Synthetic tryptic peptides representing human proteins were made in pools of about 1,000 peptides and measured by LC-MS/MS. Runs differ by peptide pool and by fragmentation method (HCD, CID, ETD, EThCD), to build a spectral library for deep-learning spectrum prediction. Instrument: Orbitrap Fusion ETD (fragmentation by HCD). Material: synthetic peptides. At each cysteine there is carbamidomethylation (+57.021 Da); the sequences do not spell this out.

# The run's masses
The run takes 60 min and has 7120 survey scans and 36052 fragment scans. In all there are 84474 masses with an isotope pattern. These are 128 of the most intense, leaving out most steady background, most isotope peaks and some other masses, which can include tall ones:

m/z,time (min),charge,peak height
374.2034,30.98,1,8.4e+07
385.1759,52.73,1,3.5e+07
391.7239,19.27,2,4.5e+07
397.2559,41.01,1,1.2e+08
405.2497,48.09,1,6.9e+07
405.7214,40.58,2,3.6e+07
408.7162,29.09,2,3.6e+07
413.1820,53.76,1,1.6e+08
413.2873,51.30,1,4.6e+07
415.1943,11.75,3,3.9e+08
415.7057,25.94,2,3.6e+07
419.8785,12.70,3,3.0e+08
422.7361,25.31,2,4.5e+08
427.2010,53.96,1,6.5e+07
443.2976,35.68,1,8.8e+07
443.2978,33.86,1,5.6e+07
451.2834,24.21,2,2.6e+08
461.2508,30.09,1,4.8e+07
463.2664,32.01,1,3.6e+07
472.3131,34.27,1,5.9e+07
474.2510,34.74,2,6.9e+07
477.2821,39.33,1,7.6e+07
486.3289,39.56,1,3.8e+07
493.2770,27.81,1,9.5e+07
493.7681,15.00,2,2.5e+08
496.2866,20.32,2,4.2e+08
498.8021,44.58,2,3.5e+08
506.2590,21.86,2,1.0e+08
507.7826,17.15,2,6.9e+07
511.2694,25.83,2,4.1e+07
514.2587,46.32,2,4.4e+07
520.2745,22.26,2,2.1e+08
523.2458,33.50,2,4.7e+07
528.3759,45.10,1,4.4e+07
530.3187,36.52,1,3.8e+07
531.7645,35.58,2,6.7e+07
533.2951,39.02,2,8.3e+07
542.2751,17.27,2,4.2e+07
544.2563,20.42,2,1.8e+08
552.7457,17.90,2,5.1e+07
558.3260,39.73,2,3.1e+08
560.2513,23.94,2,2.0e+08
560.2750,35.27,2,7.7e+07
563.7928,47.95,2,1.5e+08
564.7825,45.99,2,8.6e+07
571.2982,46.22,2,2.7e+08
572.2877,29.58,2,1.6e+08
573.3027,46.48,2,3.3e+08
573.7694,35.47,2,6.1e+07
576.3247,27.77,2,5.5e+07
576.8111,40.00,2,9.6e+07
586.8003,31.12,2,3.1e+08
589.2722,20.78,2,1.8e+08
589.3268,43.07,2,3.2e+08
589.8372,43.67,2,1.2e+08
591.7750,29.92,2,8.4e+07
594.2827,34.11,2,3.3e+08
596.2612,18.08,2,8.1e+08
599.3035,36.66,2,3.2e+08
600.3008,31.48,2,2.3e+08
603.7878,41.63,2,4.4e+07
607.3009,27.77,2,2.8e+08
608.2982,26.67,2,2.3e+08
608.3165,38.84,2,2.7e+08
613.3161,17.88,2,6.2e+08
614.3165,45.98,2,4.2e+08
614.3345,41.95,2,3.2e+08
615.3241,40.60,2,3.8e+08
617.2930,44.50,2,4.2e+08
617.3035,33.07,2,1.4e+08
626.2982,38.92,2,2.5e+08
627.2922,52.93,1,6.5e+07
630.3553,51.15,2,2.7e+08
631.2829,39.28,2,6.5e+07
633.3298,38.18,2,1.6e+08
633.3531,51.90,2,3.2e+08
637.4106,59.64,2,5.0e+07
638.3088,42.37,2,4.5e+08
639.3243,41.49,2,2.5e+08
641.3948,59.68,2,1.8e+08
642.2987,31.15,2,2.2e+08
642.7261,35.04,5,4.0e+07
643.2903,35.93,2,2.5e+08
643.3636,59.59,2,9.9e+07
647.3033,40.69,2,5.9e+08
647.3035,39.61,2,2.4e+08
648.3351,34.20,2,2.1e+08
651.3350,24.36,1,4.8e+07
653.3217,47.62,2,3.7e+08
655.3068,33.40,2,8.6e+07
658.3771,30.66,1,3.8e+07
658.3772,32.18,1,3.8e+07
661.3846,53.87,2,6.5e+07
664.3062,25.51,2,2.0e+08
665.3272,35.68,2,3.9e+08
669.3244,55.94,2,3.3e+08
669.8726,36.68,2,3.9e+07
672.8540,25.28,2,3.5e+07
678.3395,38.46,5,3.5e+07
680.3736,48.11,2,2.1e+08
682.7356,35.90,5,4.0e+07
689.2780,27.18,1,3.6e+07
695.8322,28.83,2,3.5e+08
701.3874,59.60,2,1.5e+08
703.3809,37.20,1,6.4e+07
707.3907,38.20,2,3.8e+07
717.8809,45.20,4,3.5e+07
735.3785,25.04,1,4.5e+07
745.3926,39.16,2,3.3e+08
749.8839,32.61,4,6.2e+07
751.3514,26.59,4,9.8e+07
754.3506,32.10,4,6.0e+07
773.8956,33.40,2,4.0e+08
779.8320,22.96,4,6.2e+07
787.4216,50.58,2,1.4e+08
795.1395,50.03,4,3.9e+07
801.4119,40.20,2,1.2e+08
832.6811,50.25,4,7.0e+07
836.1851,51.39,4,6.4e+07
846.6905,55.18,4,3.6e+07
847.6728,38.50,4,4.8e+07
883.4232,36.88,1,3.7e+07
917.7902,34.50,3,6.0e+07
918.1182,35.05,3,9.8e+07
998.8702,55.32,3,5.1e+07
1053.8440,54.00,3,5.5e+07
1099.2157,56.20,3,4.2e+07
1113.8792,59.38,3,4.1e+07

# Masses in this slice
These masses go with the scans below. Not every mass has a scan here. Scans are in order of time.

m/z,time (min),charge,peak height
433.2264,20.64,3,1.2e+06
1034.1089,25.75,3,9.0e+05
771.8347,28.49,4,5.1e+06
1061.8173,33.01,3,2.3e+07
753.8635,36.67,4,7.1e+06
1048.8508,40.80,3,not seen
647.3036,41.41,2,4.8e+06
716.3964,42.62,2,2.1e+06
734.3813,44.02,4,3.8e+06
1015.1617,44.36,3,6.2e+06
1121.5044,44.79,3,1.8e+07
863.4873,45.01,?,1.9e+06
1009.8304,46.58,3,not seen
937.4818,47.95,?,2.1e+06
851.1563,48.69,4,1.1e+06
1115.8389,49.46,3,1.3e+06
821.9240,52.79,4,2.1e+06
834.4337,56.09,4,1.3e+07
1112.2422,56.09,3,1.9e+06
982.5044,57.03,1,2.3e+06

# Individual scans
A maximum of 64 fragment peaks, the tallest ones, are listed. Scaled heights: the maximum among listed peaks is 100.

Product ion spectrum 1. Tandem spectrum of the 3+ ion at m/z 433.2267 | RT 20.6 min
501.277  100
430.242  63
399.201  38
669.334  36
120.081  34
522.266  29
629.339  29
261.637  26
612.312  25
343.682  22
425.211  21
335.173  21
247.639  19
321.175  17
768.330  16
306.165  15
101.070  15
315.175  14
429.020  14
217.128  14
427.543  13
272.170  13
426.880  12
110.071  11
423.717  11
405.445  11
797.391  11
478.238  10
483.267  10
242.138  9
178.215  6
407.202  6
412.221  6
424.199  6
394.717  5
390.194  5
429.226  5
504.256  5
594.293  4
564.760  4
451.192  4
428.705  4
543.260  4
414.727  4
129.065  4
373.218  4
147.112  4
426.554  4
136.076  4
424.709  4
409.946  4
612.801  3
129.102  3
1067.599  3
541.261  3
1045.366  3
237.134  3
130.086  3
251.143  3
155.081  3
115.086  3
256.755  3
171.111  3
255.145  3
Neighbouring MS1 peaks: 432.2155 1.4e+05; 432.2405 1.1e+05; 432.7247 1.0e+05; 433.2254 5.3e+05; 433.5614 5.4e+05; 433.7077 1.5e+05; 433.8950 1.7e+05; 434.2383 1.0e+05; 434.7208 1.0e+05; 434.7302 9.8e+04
Peak identities: 272.170 = y2 | 373.218 = y3 | 430.242 = y4 | 501.277 = y5 | 251.143 = y5++ | 629.339 = y6 | 315.175 = y6++ | 237.134 = b2 | 425.211 = b4 | 522.266 = b5 | 261.637 = b5++ | 669.334 = b6 | 335.173 = b6++ | 797.391 = b7 | 399.201 = b7++ | 255.145 = y2-NH3 | 483.267 = y5-H2O | 242.138 = y5-H2O++ | 612.312 = y6-NH3 | 407.202 = b4-H2O | 504.256 = b5-H2O | 390.194 = b7-H2O++ | 427.543 = prec-NH3+++ | 129.065 = int(AG) | 101.070 = immonium Q | 110.071 = immonium H | 120.081 = immonium F
Best candidate: VHSTPFQAGTPR
Confidence: 0.98
Alternative assignments: n/a

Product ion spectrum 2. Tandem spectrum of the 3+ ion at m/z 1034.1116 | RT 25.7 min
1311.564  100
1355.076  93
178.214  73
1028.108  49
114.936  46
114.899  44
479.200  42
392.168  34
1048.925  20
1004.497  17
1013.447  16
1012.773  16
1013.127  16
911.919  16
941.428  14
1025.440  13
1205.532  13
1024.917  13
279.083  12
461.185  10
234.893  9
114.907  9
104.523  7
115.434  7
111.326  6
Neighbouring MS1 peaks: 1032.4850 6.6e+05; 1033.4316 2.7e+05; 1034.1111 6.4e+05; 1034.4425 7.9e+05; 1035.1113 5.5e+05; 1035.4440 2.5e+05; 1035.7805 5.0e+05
Peak identities: 1004.497 = y10 | 911.919 = y18++ | 1205.532 = y24++ | 1311.564 = y26++ | 1355.076 = y27++ | 941.428 = y28+++ | 279.083 = b2 | 392.168 = b3 | 479.200 = b4 | 1048.925 = b20++ | 461.185 = b4-H2O | 1012.773 = prec-CH4SO+++ | 1028.108 = prec-H2O+++
Best candidate: M(+15.99)MLSPDQAADSDHPSSAHSDPESLGGTDTK
Confidence: 0.30
Alternative assignments: MM(+15.99)LSPDQAADSDHPSSAHSDPESLGGTDTK (0.30)
The fragments leave the site open.

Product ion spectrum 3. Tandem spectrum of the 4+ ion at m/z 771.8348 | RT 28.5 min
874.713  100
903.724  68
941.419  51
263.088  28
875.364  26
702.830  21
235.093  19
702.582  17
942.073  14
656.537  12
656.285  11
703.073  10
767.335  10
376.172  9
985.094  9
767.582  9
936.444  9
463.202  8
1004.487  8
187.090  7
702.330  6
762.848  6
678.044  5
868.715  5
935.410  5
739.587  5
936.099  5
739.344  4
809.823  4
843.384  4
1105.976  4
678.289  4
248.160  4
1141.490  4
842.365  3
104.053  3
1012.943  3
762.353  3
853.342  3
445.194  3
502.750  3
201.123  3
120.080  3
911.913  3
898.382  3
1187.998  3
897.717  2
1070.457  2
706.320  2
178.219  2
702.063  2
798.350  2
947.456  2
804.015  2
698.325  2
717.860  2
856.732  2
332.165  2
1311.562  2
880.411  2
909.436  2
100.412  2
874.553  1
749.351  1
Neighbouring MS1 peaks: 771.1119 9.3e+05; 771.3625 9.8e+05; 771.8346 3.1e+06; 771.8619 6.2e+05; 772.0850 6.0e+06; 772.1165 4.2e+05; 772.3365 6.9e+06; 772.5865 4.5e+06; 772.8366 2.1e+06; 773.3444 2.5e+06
Peak identities: 248.160 = y2 | 1004.487 = y10 | 502.750 = y10++ | 843.384 = y17++ | 911.913 = y18++ | 1012.943 = y20++ | 1070.457 = y21++ | 1105.976 = y22++ | 1141.490 = y23++ | 804.015 = y24+++ | 842.365 = y25+++ | 1311.562 = y26++ | 874.713 = y26+++ | 903.724 = y27+++ | 678.044 = y27++++ | 941.419 = y28+++ | 706.320 = y28++++ | 985.094 = y29+++ | 263.088 = b2 | 376.172 = b3 | 463.202 = b4 | 445.194 = b4-H2O | 235.093 = a2 | 767.335 = prec-H2O++++ | 767.582 = prec-NH3++++ | 201.123 = int(LS) | 332.165 = int(MLS) | 104.053 = immonium M | 678.289 = y27++++ isotope
Best candidate: MMLSPDQAADSDHPSSAHSDPESLGGTDTK
Confidence: 0.90
Alternative assignments: n/a

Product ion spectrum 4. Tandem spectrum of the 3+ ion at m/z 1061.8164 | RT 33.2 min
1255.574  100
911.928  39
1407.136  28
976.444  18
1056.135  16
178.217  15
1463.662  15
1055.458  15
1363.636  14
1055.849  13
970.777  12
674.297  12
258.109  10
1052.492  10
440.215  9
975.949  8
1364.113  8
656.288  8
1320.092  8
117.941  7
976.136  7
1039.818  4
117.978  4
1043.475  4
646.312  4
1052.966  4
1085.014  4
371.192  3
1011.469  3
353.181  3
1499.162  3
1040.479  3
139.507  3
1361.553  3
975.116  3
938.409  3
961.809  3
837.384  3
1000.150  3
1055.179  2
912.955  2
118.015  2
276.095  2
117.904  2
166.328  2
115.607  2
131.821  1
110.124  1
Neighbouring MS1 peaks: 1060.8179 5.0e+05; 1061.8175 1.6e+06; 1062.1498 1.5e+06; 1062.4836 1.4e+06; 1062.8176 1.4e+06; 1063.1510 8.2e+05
Peak identities: 646.312 = y12++ | 911.928 = y17++ | 975.949 = y18++ | 1011.469 = y19++ | 1085.014 = y20++ | 1255.574 = y23++ | 1320.092 = y24++ | 1407.136 = y26++ | 938.409 = y26+++ | 1463.662 = y27++ | 258.109 = b2 | 371.192 = b3 | 674.297 = b6 | 353.181 = b3-H2O | 440.215 = b4-H2O | 656.288 = b6-H2O | 1056.135 = prec-NH3+++ | 976.444 = y18++ isotope
Best candidate: EQISSEPEDFAQPGDVYSQRDVTGTGENK
Confidence: 0.90
Alternative assignments: n/a

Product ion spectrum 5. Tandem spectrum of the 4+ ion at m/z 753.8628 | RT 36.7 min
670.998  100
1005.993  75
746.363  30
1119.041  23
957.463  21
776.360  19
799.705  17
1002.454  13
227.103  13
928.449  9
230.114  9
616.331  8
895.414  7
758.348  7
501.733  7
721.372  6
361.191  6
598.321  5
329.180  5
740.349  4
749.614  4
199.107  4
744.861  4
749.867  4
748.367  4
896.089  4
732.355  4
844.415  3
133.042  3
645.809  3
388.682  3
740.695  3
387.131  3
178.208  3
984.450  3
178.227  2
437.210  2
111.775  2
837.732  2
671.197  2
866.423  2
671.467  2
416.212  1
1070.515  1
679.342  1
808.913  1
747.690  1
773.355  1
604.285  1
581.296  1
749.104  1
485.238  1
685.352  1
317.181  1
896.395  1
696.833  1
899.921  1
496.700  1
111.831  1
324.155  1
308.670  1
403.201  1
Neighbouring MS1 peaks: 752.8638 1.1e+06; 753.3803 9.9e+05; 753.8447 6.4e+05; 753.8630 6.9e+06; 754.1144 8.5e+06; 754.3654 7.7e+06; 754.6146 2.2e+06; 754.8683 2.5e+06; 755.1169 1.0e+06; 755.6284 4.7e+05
Peak identities: 721.372 = y6 | 361.191 = y6++ | 844.415 = y15++ | 957.463 = y17++ | 1005.993 = y18++ | 670.998 = y18+++ | 1070.515 = y19++ | 1119.041 = y20++ | 746.363 = y20+++ | 799.705 = y21+++ | 895.414 = y24+++ | 928.449 = y25+++ | 230.114 = b2 | 329.180 = b3 | 416.212 = b4 | 616.331 = b6 | 776.360 = b7 | 1002.454 = b9 | 485.238 = b5-H2O | 598.321 = b6-H2O | 758.348 = b7-H2O | 984.450 = b9-H2O | 748.367 = a7 | 749.614 = prec-NH3++++ | 199.107 = int(PE-CO) | 227.103 = int(PE) | 324.155 = int(PEP) | 387.131 = int(CPE) | 133.042 = immonium C(cam) | 749.867 = prec-NH3++++ isotope
Best candidate: TQVSSLCPEPPEAGVSHLCLEPPNTHR
Confidence: 0.90
Alternative assignments: n/a

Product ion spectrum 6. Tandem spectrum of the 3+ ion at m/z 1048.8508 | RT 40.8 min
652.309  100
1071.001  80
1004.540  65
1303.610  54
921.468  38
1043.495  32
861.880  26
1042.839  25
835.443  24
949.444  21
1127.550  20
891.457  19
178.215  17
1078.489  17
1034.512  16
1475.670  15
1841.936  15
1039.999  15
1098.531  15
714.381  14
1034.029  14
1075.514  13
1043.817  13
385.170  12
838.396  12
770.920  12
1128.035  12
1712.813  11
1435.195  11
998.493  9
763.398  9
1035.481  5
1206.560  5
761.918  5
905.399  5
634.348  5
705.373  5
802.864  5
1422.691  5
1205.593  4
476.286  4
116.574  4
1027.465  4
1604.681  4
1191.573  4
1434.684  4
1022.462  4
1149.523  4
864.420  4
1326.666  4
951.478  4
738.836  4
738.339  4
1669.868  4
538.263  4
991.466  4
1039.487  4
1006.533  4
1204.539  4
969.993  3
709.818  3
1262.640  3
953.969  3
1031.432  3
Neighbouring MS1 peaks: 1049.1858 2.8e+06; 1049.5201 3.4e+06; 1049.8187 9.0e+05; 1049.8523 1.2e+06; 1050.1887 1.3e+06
Peak identities: 476.286 = y4 | 634.348 = y6 | 763.398 = y7 | 949.444 = y9 | 1078.489 = y10 | 1149.523 = y11 | 1206.560 = y12 | 1303.610 = y13 | 652.309 = y13++ | 709.818 = y14++ | 1475.670 = y15 | 738.339 = y15++ | 1604.681 = y16 | 802.864 = y16++ | 1022.462 = y20++ | 1071.001 = y21++ | 1127.550 = y22++ | 1205.593 = y23++ | 1434.684 = y27++ | 891.457 = b7 | 1004.540 = b8 | 1326.666 = b11 | 714.381 = b12++ | 770.920 = b13++ | 1669.868 = b14 | 835.443 = b14++ | 1841.936 = b16 | 921.468 = b16++ | 969.993 = b17++ | 998.493 = b18++ | 1034.029 = b19++ | 1098.531 = b20++ | 1191.573 = b22++ | 705.373 = b12-H2O++ | 761.918 = b13-H2O++ | 1042.839 = prec-H2O+++ | 738.836 = y15++ isotope | 1128.035 = y22++ isotope | 1435.195 = y27++ isotope
Best candidate: YLSEELRLPPQTLEGDPGAEGEEGTTTVR
Confidence: 0.99
Alternative assignments: n/a

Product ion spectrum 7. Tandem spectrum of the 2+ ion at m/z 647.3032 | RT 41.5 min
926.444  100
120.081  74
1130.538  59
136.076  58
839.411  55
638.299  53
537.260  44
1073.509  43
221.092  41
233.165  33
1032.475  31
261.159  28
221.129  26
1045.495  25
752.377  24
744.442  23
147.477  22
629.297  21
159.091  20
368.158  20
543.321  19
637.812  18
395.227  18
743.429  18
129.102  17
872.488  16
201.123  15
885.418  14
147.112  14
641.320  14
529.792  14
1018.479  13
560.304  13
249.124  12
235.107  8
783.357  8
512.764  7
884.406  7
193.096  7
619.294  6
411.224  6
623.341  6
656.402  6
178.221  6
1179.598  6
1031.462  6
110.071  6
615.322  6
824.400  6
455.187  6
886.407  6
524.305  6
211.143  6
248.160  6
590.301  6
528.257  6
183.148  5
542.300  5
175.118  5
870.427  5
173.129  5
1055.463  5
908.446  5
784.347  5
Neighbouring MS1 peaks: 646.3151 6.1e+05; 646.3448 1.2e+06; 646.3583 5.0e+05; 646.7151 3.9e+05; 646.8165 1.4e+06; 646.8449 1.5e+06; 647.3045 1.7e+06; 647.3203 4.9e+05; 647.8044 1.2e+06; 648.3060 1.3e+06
Peak identities: nothing assigned
Best candidate: none found

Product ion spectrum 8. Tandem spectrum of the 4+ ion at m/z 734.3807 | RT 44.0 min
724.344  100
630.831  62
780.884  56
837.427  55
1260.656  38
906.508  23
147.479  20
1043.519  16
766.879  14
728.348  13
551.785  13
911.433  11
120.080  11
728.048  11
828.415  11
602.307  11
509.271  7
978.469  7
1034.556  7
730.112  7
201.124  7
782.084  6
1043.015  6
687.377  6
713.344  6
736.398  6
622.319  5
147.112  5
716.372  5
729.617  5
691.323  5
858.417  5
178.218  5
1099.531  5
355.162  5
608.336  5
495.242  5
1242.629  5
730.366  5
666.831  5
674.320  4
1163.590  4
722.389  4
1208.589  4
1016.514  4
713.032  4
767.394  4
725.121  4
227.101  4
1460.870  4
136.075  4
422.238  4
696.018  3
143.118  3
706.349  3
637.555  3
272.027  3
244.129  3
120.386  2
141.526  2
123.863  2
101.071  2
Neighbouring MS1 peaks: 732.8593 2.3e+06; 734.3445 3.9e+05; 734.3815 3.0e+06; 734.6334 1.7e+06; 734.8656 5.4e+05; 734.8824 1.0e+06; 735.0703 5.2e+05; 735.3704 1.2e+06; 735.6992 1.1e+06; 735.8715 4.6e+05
Peak identities: nothing assigned
Best candidate: no reliable match

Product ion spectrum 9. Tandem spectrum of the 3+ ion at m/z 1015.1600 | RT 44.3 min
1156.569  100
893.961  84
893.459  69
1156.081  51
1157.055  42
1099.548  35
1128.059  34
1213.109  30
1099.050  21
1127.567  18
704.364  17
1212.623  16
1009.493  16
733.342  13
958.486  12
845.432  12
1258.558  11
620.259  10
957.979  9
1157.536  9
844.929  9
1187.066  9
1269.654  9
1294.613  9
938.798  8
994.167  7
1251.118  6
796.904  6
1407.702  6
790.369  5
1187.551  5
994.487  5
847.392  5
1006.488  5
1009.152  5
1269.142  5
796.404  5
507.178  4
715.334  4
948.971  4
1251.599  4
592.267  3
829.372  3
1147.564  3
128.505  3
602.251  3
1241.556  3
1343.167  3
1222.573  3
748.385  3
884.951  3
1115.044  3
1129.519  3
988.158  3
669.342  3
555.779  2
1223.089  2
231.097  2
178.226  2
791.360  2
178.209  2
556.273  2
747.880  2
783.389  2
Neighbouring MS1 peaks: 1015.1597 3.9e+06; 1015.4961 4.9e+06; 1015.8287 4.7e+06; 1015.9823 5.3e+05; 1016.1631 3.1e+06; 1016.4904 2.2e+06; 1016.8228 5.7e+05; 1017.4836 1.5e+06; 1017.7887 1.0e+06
Peak identities: 555.779 = y9++ | 1407.702 = y12 | 704.364 = y12++ | 747.880 = y13++ | 796.404 = y14++ | 844.929 = y15++ | 893.459 = y16++ | 957.979 = y17++ | 1099.050 = y20++ | 1127.567 = y21++ | 1156.081 = y22++ | 1212.623 = y23++ | 1269.142 = y24++ | 231.097 = b2 | 507.178 = b4 | 620.259 = b5 | 733.342 = b6 | 790.369 = b7 | 847.392 = b8 | 1129.519 = b11 | 1258.558 = b12 | 884.951 = y16-NH3++ | 948.971 = y17-H2O++ | 1147.564 = y22-NH3++ | 602.251 = b5-H2O | 669.342 = b6-CH4SO | 715.334 = b6-H2O | 783.389 = b8-CH4SO | 829.372 = b8-H2O | 592.267 = a5 | 1009.152 = prec-H2O+++ | 1009.493 = prec-NH3+++ | 556.273 = y9++ isotope | 748.385 = y13++ isotope | 791.360 = b7 isotope | 796.904 = y14++ isotope | 845.432 = y15++ isotope | 893.961 = y16++ isotope | 958.486 = y17++ isotope | 1099.548 = y20++ isotope | 1128.059 = y21++ isotope | 1156.569 = y22++ isotope | 1157.055 = y22++ 2nd isotope | 1213.109 = y23++ isotope | 1269.654 = y24++ isotope
Best candidate: TEEM(+15.99)LLGGPGQEPPPSPSLDDYVRSISR
Confidence: 0.90
Alternative assignments: n/a

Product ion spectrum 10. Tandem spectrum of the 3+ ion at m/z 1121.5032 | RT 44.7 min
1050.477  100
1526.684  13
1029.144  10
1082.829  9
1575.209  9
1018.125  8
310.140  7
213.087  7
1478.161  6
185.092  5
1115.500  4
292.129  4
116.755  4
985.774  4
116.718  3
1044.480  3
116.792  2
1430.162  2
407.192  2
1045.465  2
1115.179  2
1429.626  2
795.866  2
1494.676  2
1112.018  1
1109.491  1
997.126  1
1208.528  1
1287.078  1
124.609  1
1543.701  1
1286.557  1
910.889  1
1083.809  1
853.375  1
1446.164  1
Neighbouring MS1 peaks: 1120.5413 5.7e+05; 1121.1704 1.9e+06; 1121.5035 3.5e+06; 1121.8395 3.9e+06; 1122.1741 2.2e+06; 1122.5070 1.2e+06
Peak identities: 795.866 = y12++ | 853.375 = y13++ | 910.889 = y14++ | 1208.528 = y19++ | 1286.557 = y21++ | 1429.626 = y24++ | 1478.161 = y25++ | 1526.684 = y26++ | 1018.125 = y26+++ | 1575.209 = y27++ | 1050.477 = y27+++ | 1082.829 = y28+++ | 213.087 = b2 | 310.140 = b3 | 407.192 = b4 | 1446.164 = y25-CH4SO++ | 1494.676 = y26-CH4SO++ | 292.129 = b3-H2O | 185.092 = a2 | 1115.179 = prec-H2O+++ | 1115.500 = prec-NH3+++ | 1287.078 = y21++ isotope
Best candidate: DPPPPGTQGVVYFADDDNTYSRELFEEM(+15.99)R as its M+1 isotope
Confidence: 0.40
Alternative assignments: n/a

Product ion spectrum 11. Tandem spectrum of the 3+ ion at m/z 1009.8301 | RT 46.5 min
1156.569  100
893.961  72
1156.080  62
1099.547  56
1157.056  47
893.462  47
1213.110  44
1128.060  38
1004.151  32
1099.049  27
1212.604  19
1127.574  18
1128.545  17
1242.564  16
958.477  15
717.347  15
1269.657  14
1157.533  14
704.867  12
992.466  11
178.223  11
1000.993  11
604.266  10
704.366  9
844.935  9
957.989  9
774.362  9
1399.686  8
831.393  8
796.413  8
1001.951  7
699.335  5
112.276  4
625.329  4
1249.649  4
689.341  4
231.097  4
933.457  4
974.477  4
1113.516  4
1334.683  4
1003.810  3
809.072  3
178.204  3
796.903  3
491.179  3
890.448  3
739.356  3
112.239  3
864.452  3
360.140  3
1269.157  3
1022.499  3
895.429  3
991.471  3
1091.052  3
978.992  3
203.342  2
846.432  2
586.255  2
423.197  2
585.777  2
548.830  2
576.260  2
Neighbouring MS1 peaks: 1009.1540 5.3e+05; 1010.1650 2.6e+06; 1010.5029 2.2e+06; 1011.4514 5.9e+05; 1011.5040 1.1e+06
Relative to scan 9, this peptide measures about 15.99 Da lighter. Recurring here: scan 9's y15++, y16++, y17++, y20++, y21++, y22++, y23++ and y24++. Moved by the same mass: scan 9's b4 to 491.179, b5 to 604.266, b6 to 717.347, b7 to 774.362, b8 to 831.393.
Peak identities: 704.366 = y12++ | 796.413 = y14++ | 844.935 = y15++ | 893.462 = y16++ | 957.989 = y17++ | 1099.049 = y20++ | 1127.574 = y21++ | 1156.080 = y22++ | 1212.604 = y23++ | 1269.157 = y24++ | 1334.683 = y25++ | 231.097 = b2 | 360.140 = b3 | 491.179 = b4 | 604.266 = b5 | 717.347 = b6 | 774.362 = b7 | 831.393 = b8 | 1113.516 = b11 | 1242.564 = b12 | 739.356 = y13-NH3++ | 586.255 = b5-H2O | 699.335 = b6-H2O | 1003.810 = prec-H2O+++ | 1004.151 = prec-NH3+++ | 704.867 = y12++ isotope | 796.903 = y14++ isotope | 893.961 = y16++ isotope | 958.477 = y17++ isotope | 1099.547 = y20++ isotope | 1128.060 = y21++ isotope | 1128.545 = y21++ 2nd isotope | 1156.569 = y22++ isotope | 1157.056 = y22++ 2nd isotope | 1213.110 = y23++ isotope
Best candidate: TEEMLLGGPGQEPPPSPSLDDYVRSISR
Confidence: 0.90
Alternative assignments: n/a

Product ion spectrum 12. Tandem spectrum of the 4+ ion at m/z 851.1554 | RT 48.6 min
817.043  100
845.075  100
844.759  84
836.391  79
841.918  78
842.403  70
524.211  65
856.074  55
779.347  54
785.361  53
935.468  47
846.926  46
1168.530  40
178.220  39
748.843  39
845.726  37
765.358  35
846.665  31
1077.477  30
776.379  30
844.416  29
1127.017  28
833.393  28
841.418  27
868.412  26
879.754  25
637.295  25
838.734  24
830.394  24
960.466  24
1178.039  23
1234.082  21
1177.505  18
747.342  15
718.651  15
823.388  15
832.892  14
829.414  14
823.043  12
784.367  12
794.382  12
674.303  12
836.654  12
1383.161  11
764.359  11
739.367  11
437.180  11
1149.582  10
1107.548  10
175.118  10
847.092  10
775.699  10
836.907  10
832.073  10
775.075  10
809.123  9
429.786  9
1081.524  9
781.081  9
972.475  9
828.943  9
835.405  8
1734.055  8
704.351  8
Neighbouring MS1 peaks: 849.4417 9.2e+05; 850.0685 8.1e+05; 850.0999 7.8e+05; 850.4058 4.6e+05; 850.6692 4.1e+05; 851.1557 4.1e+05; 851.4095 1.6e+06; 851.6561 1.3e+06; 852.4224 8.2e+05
Peak identities: 175.118 = y1 | 437.180 = y3 | 524.211 = y4 | 637.295 = y5 | 765.358 = y6 | 836.391 = y7 | 935.468 = y8 | 1149.582 = y10 | 776.379 = y14++ | 748.843 = b11++ | 832.892 = b13++ | 868.412 = b14++ | 1077.477 = b18++ | 718.651 = b18+++ | 1127.017 = b19++ | 1177.505 = b20++ | 785.361 = b20+++ | 1234.082 = b21++ | 823.043 = b21+++ | 856.074 = b22+++ | 879.754 = b23+++ | 1383.161 = b24++ | 747.342 = y6-H2O | 1168.530 = b20-H2O++ | 846.665 = prec-H2O++++ | 823.388 = b21+++ isotope | 833.393 = b13++ isotope | 846.926 = prec-H2O++++ isotope
Best candidate: THLYFLHYEYEPAADSTDVTLVAQLSM(+15.99)DR
Confidence: 0.99
Alternative assignments: n/a

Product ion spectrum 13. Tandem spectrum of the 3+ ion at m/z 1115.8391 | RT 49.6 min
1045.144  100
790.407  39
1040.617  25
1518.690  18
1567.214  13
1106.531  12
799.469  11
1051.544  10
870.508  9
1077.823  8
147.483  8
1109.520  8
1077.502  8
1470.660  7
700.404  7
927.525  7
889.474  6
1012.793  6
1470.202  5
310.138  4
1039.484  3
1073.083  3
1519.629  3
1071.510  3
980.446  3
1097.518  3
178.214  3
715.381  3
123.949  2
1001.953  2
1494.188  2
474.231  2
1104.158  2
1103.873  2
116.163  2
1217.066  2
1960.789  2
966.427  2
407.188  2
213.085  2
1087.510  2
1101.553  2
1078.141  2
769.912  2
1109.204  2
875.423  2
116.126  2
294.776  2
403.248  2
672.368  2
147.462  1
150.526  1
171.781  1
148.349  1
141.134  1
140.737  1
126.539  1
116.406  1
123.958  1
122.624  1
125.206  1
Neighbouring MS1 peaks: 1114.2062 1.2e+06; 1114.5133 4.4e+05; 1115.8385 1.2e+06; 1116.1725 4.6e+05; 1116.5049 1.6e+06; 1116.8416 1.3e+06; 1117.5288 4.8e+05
Peak identities: 1109.520 = y8 | 1470.202 = y25++ | 1518.690 = y26++ | 1012.793 = y26+++ | 1567.214 = y27++ | 1045.144 = y27+++ | 1077.502 = y28+++ | 213.085 = b2 | 310.138 = b3 | 407.188 = b4 | 1077.823 = y28+++ isotope | 1078.141 = y28+++ 2nd isotope
Best candidate: DPPPPGTQGVVYFADDDNTYSRELFEEMR
Confidence: 0.60
Alternative assignments: n/a

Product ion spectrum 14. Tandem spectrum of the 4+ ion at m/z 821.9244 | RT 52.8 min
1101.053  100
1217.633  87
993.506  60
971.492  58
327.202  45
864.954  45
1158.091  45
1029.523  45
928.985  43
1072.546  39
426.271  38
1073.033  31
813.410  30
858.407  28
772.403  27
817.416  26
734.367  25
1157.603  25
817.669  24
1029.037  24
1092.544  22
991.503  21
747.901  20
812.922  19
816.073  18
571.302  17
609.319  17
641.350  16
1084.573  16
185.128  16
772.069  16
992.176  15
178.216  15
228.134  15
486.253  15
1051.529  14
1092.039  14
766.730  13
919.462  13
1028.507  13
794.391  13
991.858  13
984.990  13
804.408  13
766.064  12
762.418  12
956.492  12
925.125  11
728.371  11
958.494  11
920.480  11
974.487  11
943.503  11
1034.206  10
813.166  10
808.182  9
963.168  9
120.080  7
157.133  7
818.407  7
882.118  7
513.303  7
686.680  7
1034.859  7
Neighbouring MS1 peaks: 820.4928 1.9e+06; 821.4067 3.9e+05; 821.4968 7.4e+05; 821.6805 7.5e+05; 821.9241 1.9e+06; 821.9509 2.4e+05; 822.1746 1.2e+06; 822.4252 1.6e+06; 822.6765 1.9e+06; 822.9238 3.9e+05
Peak identities: 747.901 = y12++ | 864.954 = y14++ | 928.985 = y15++ | 993.506 = y16++ | 1029.037 = y17++ | 1072.546 = y18++ | 1101.053 = y19++ | 734.367 = y19+++ | 1157.603 = y20++ | 772.069 = y20+++ | 882.118 = y23+++ | 1034.206 = y27+++ | 185.128 = b2 | 513.303 = b5 | 641.350 = b6 | 858.407 = b8 | 971.492 = b9 | 1084.573 = b10 | 812.922 = y13-NH3++ | 920.480 = y15-NH3++ | 984.990 = y16-NH3++ | 1092.039 = y19-H2O++ | 1092.544 = y19-NH3++ | 157.133 = a2 | 943.503 = a9 | 817.416 = prec-H2O++++ | 817.669 = prec-NH3++++ | 120.080 = immonium F | 772.403 = y20+++ isotope | 813.410 = y13-NH3++ isotope | 1029.523 = y17++ isotope | 1073.033 = y18++ isotope | 1158.091 = y20++ isotope
Best candidate: ALSQLQCGLLGSAEQSFLQLEQENHSLKR
Confidence: 0.90
Alternative assignments: n/a

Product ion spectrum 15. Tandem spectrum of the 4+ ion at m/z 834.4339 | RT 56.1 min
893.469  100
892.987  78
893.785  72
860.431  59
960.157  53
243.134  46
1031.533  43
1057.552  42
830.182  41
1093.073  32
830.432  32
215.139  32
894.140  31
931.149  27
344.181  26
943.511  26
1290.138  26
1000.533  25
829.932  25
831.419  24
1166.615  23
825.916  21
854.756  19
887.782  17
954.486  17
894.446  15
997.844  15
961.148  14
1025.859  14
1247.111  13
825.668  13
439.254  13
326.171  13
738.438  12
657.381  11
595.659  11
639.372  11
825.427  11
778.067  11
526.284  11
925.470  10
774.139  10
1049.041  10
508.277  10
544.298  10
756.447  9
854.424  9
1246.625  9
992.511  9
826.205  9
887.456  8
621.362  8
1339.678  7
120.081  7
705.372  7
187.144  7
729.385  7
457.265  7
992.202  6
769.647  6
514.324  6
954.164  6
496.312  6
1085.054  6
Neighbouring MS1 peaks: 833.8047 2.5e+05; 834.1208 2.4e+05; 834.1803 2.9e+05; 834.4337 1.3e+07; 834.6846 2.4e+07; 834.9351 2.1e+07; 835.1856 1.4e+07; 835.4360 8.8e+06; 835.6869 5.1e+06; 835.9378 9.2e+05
Peak identities: 892.987 = y15++ | 595.659 = y15+++ | 943.511 = y16++ | 1000.533 = y17++ | 1057.552 = y18++ | 705.372 = y18+++ | 1093.073 = y19++ | 1166.615 = y20++ | 778.067 = y20+++ | 1246.625 = y21++ | 831.419 = y21+++ | 1290.138 = y22++ | 860.431 = y22+++ | 1339.678 = y23++ | 931.149 = y24+++ | 960.157 = y25+++ | 997.844 = y26+++ | 1031.533 = y27+++ | 243.134 = b2 | 344.181 = b3 | 457.265 = b4 | 544.298 = b5 | 657.381 = b6 | 756.447 = b7 | 1049.041 = y18-NH3++ | 326.171 = b3-H2O | 439.254 = b4-H2O | 526.284 = b5-H2O | 639.372 = b6-H2O | 738.438 = b7-H2O | 215.139 = a2 | 829.932 = prec-H2O++++ | 830.182 = prec-NH3++++ | 120.081 = immonium F | 830.432 = prec-NH3++++ isotope | 1247.111 = y21++ isotope
Best candidate: LETLSLVSCFANNTPLEHLDLSQNLLQHK
Confidence: 0.90
Alternative assignments: n/a

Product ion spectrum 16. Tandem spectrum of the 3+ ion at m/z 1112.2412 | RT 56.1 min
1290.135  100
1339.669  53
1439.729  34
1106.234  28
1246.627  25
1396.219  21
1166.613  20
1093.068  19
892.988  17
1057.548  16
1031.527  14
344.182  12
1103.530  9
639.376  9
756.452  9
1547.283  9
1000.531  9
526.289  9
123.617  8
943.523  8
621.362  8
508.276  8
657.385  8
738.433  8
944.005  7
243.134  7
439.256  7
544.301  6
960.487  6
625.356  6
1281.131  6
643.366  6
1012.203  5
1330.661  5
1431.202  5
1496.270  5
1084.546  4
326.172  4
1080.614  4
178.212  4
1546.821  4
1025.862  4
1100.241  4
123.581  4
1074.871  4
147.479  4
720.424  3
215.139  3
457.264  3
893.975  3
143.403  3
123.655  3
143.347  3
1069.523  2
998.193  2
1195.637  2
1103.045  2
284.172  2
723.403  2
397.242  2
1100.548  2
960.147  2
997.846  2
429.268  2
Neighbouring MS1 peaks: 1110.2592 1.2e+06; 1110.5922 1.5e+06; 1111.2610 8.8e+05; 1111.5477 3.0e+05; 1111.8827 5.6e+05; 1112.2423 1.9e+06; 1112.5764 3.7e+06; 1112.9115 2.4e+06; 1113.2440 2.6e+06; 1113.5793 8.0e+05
The same neutral mass as scan 15, in a different charge state and at about the same time. Recurring here: scan 15's y18++, y19++, y20++, y21++, y22++, y23++, y26+++ and y27+++.
Peak identities: 284.172 = y2 | 1080.614 = y9 | 1195.637 = y10 | 723.403 = y12++ | 892.988 = y15++ | 943.523 = y16++ | 1000.531 = y17++ | 1057.548 = y18++ | 1093.068 = y19++ | 1166.613 = y20++ | 1246.627 = y21++ | 1290.135 = y22++ | 1339.669 = y23++ | 1396.219 = y24++ | 1439.729 = y25++ | 1496.270 = y26++ | 997.846 = y26+++ | 1546.821 = y27++ | 1031.527 = y27+++ | 243.134 = b2 | 344.182 = b3 | 457.264 = b4 | 544.301 = b5 | 657.385 = b6 | 756.452 = b7 | 621.362 = y5-NH3 | 1084.546 = y19-NH3++ | 1281.131 = y22-H2O++ | 1330.661 = y23-H2O++ | 1431.202 = y25-NH3++ | 326.172 = b3-H2O | 439.256 = b4-H2O | 526.289 = b5-H2O | 639.376 = b6-H2O | 738.433 = b7-H2O | 215.139 = a2 | 429.268 = a4 | 1106.234 = prec-H2O+++ | 998.193 = y26+++ isotope
Best candidate: LETLSLVSCFANNTPLEHLDLSQNLLQHK
Confidence: 0.99
Alternative assignments: n/a

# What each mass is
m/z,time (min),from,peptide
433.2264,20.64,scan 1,VHSTPFQAGTPR
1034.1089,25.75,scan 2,M(+15.99)MLSPDQAADSDHPSSAHSDPESLGGTDTK (only a guess)
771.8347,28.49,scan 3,MMLSPDQAADSDHPSSAHSDPESLGGTDTK
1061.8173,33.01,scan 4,EQISSEPEDFAQPGDVYSQRDVTGTGENK
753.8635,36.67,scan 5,TQVSSLCPEPPEAGVSHLCLEPPNTHR
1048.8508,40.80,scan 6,YLSEELRLPPQTLEGDPGAEGEEGTTTVR
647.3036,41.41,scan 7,unassigned
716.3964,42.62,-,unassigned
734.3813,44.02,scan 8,unassigned
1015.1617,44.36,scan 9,TEEM(+15.99)LLGGPGQEPPPSPSLDDYVRSISR
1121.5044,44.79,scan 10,DPPPPGTQGVVYFADDDNTYSRELFEEM(+15.99)R as its M+1 isotope (only a guess)
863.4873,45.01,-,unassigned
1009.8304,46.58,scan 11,TEEMLLGGPGQEPPPSPSLDDYVRSISR
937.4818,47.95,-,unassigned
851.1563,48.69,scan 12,THLYFLHYEYEPAADSTDVTLVAQLSM(+15.99)DR
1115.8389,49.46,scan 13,DPPPPGTQGVVYFADDDNTYSRELFEEMR (uncertain)
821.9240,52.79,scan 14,ALSQLQCGLLGSAEQSFLQLEQENHSLKR
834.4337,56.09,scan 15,LETLSLVSCFANNTPLEHLDLSQNLLQHK
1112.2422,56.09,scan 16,LETLSLVSCFANNTPLEHLDLSQNLLQHK
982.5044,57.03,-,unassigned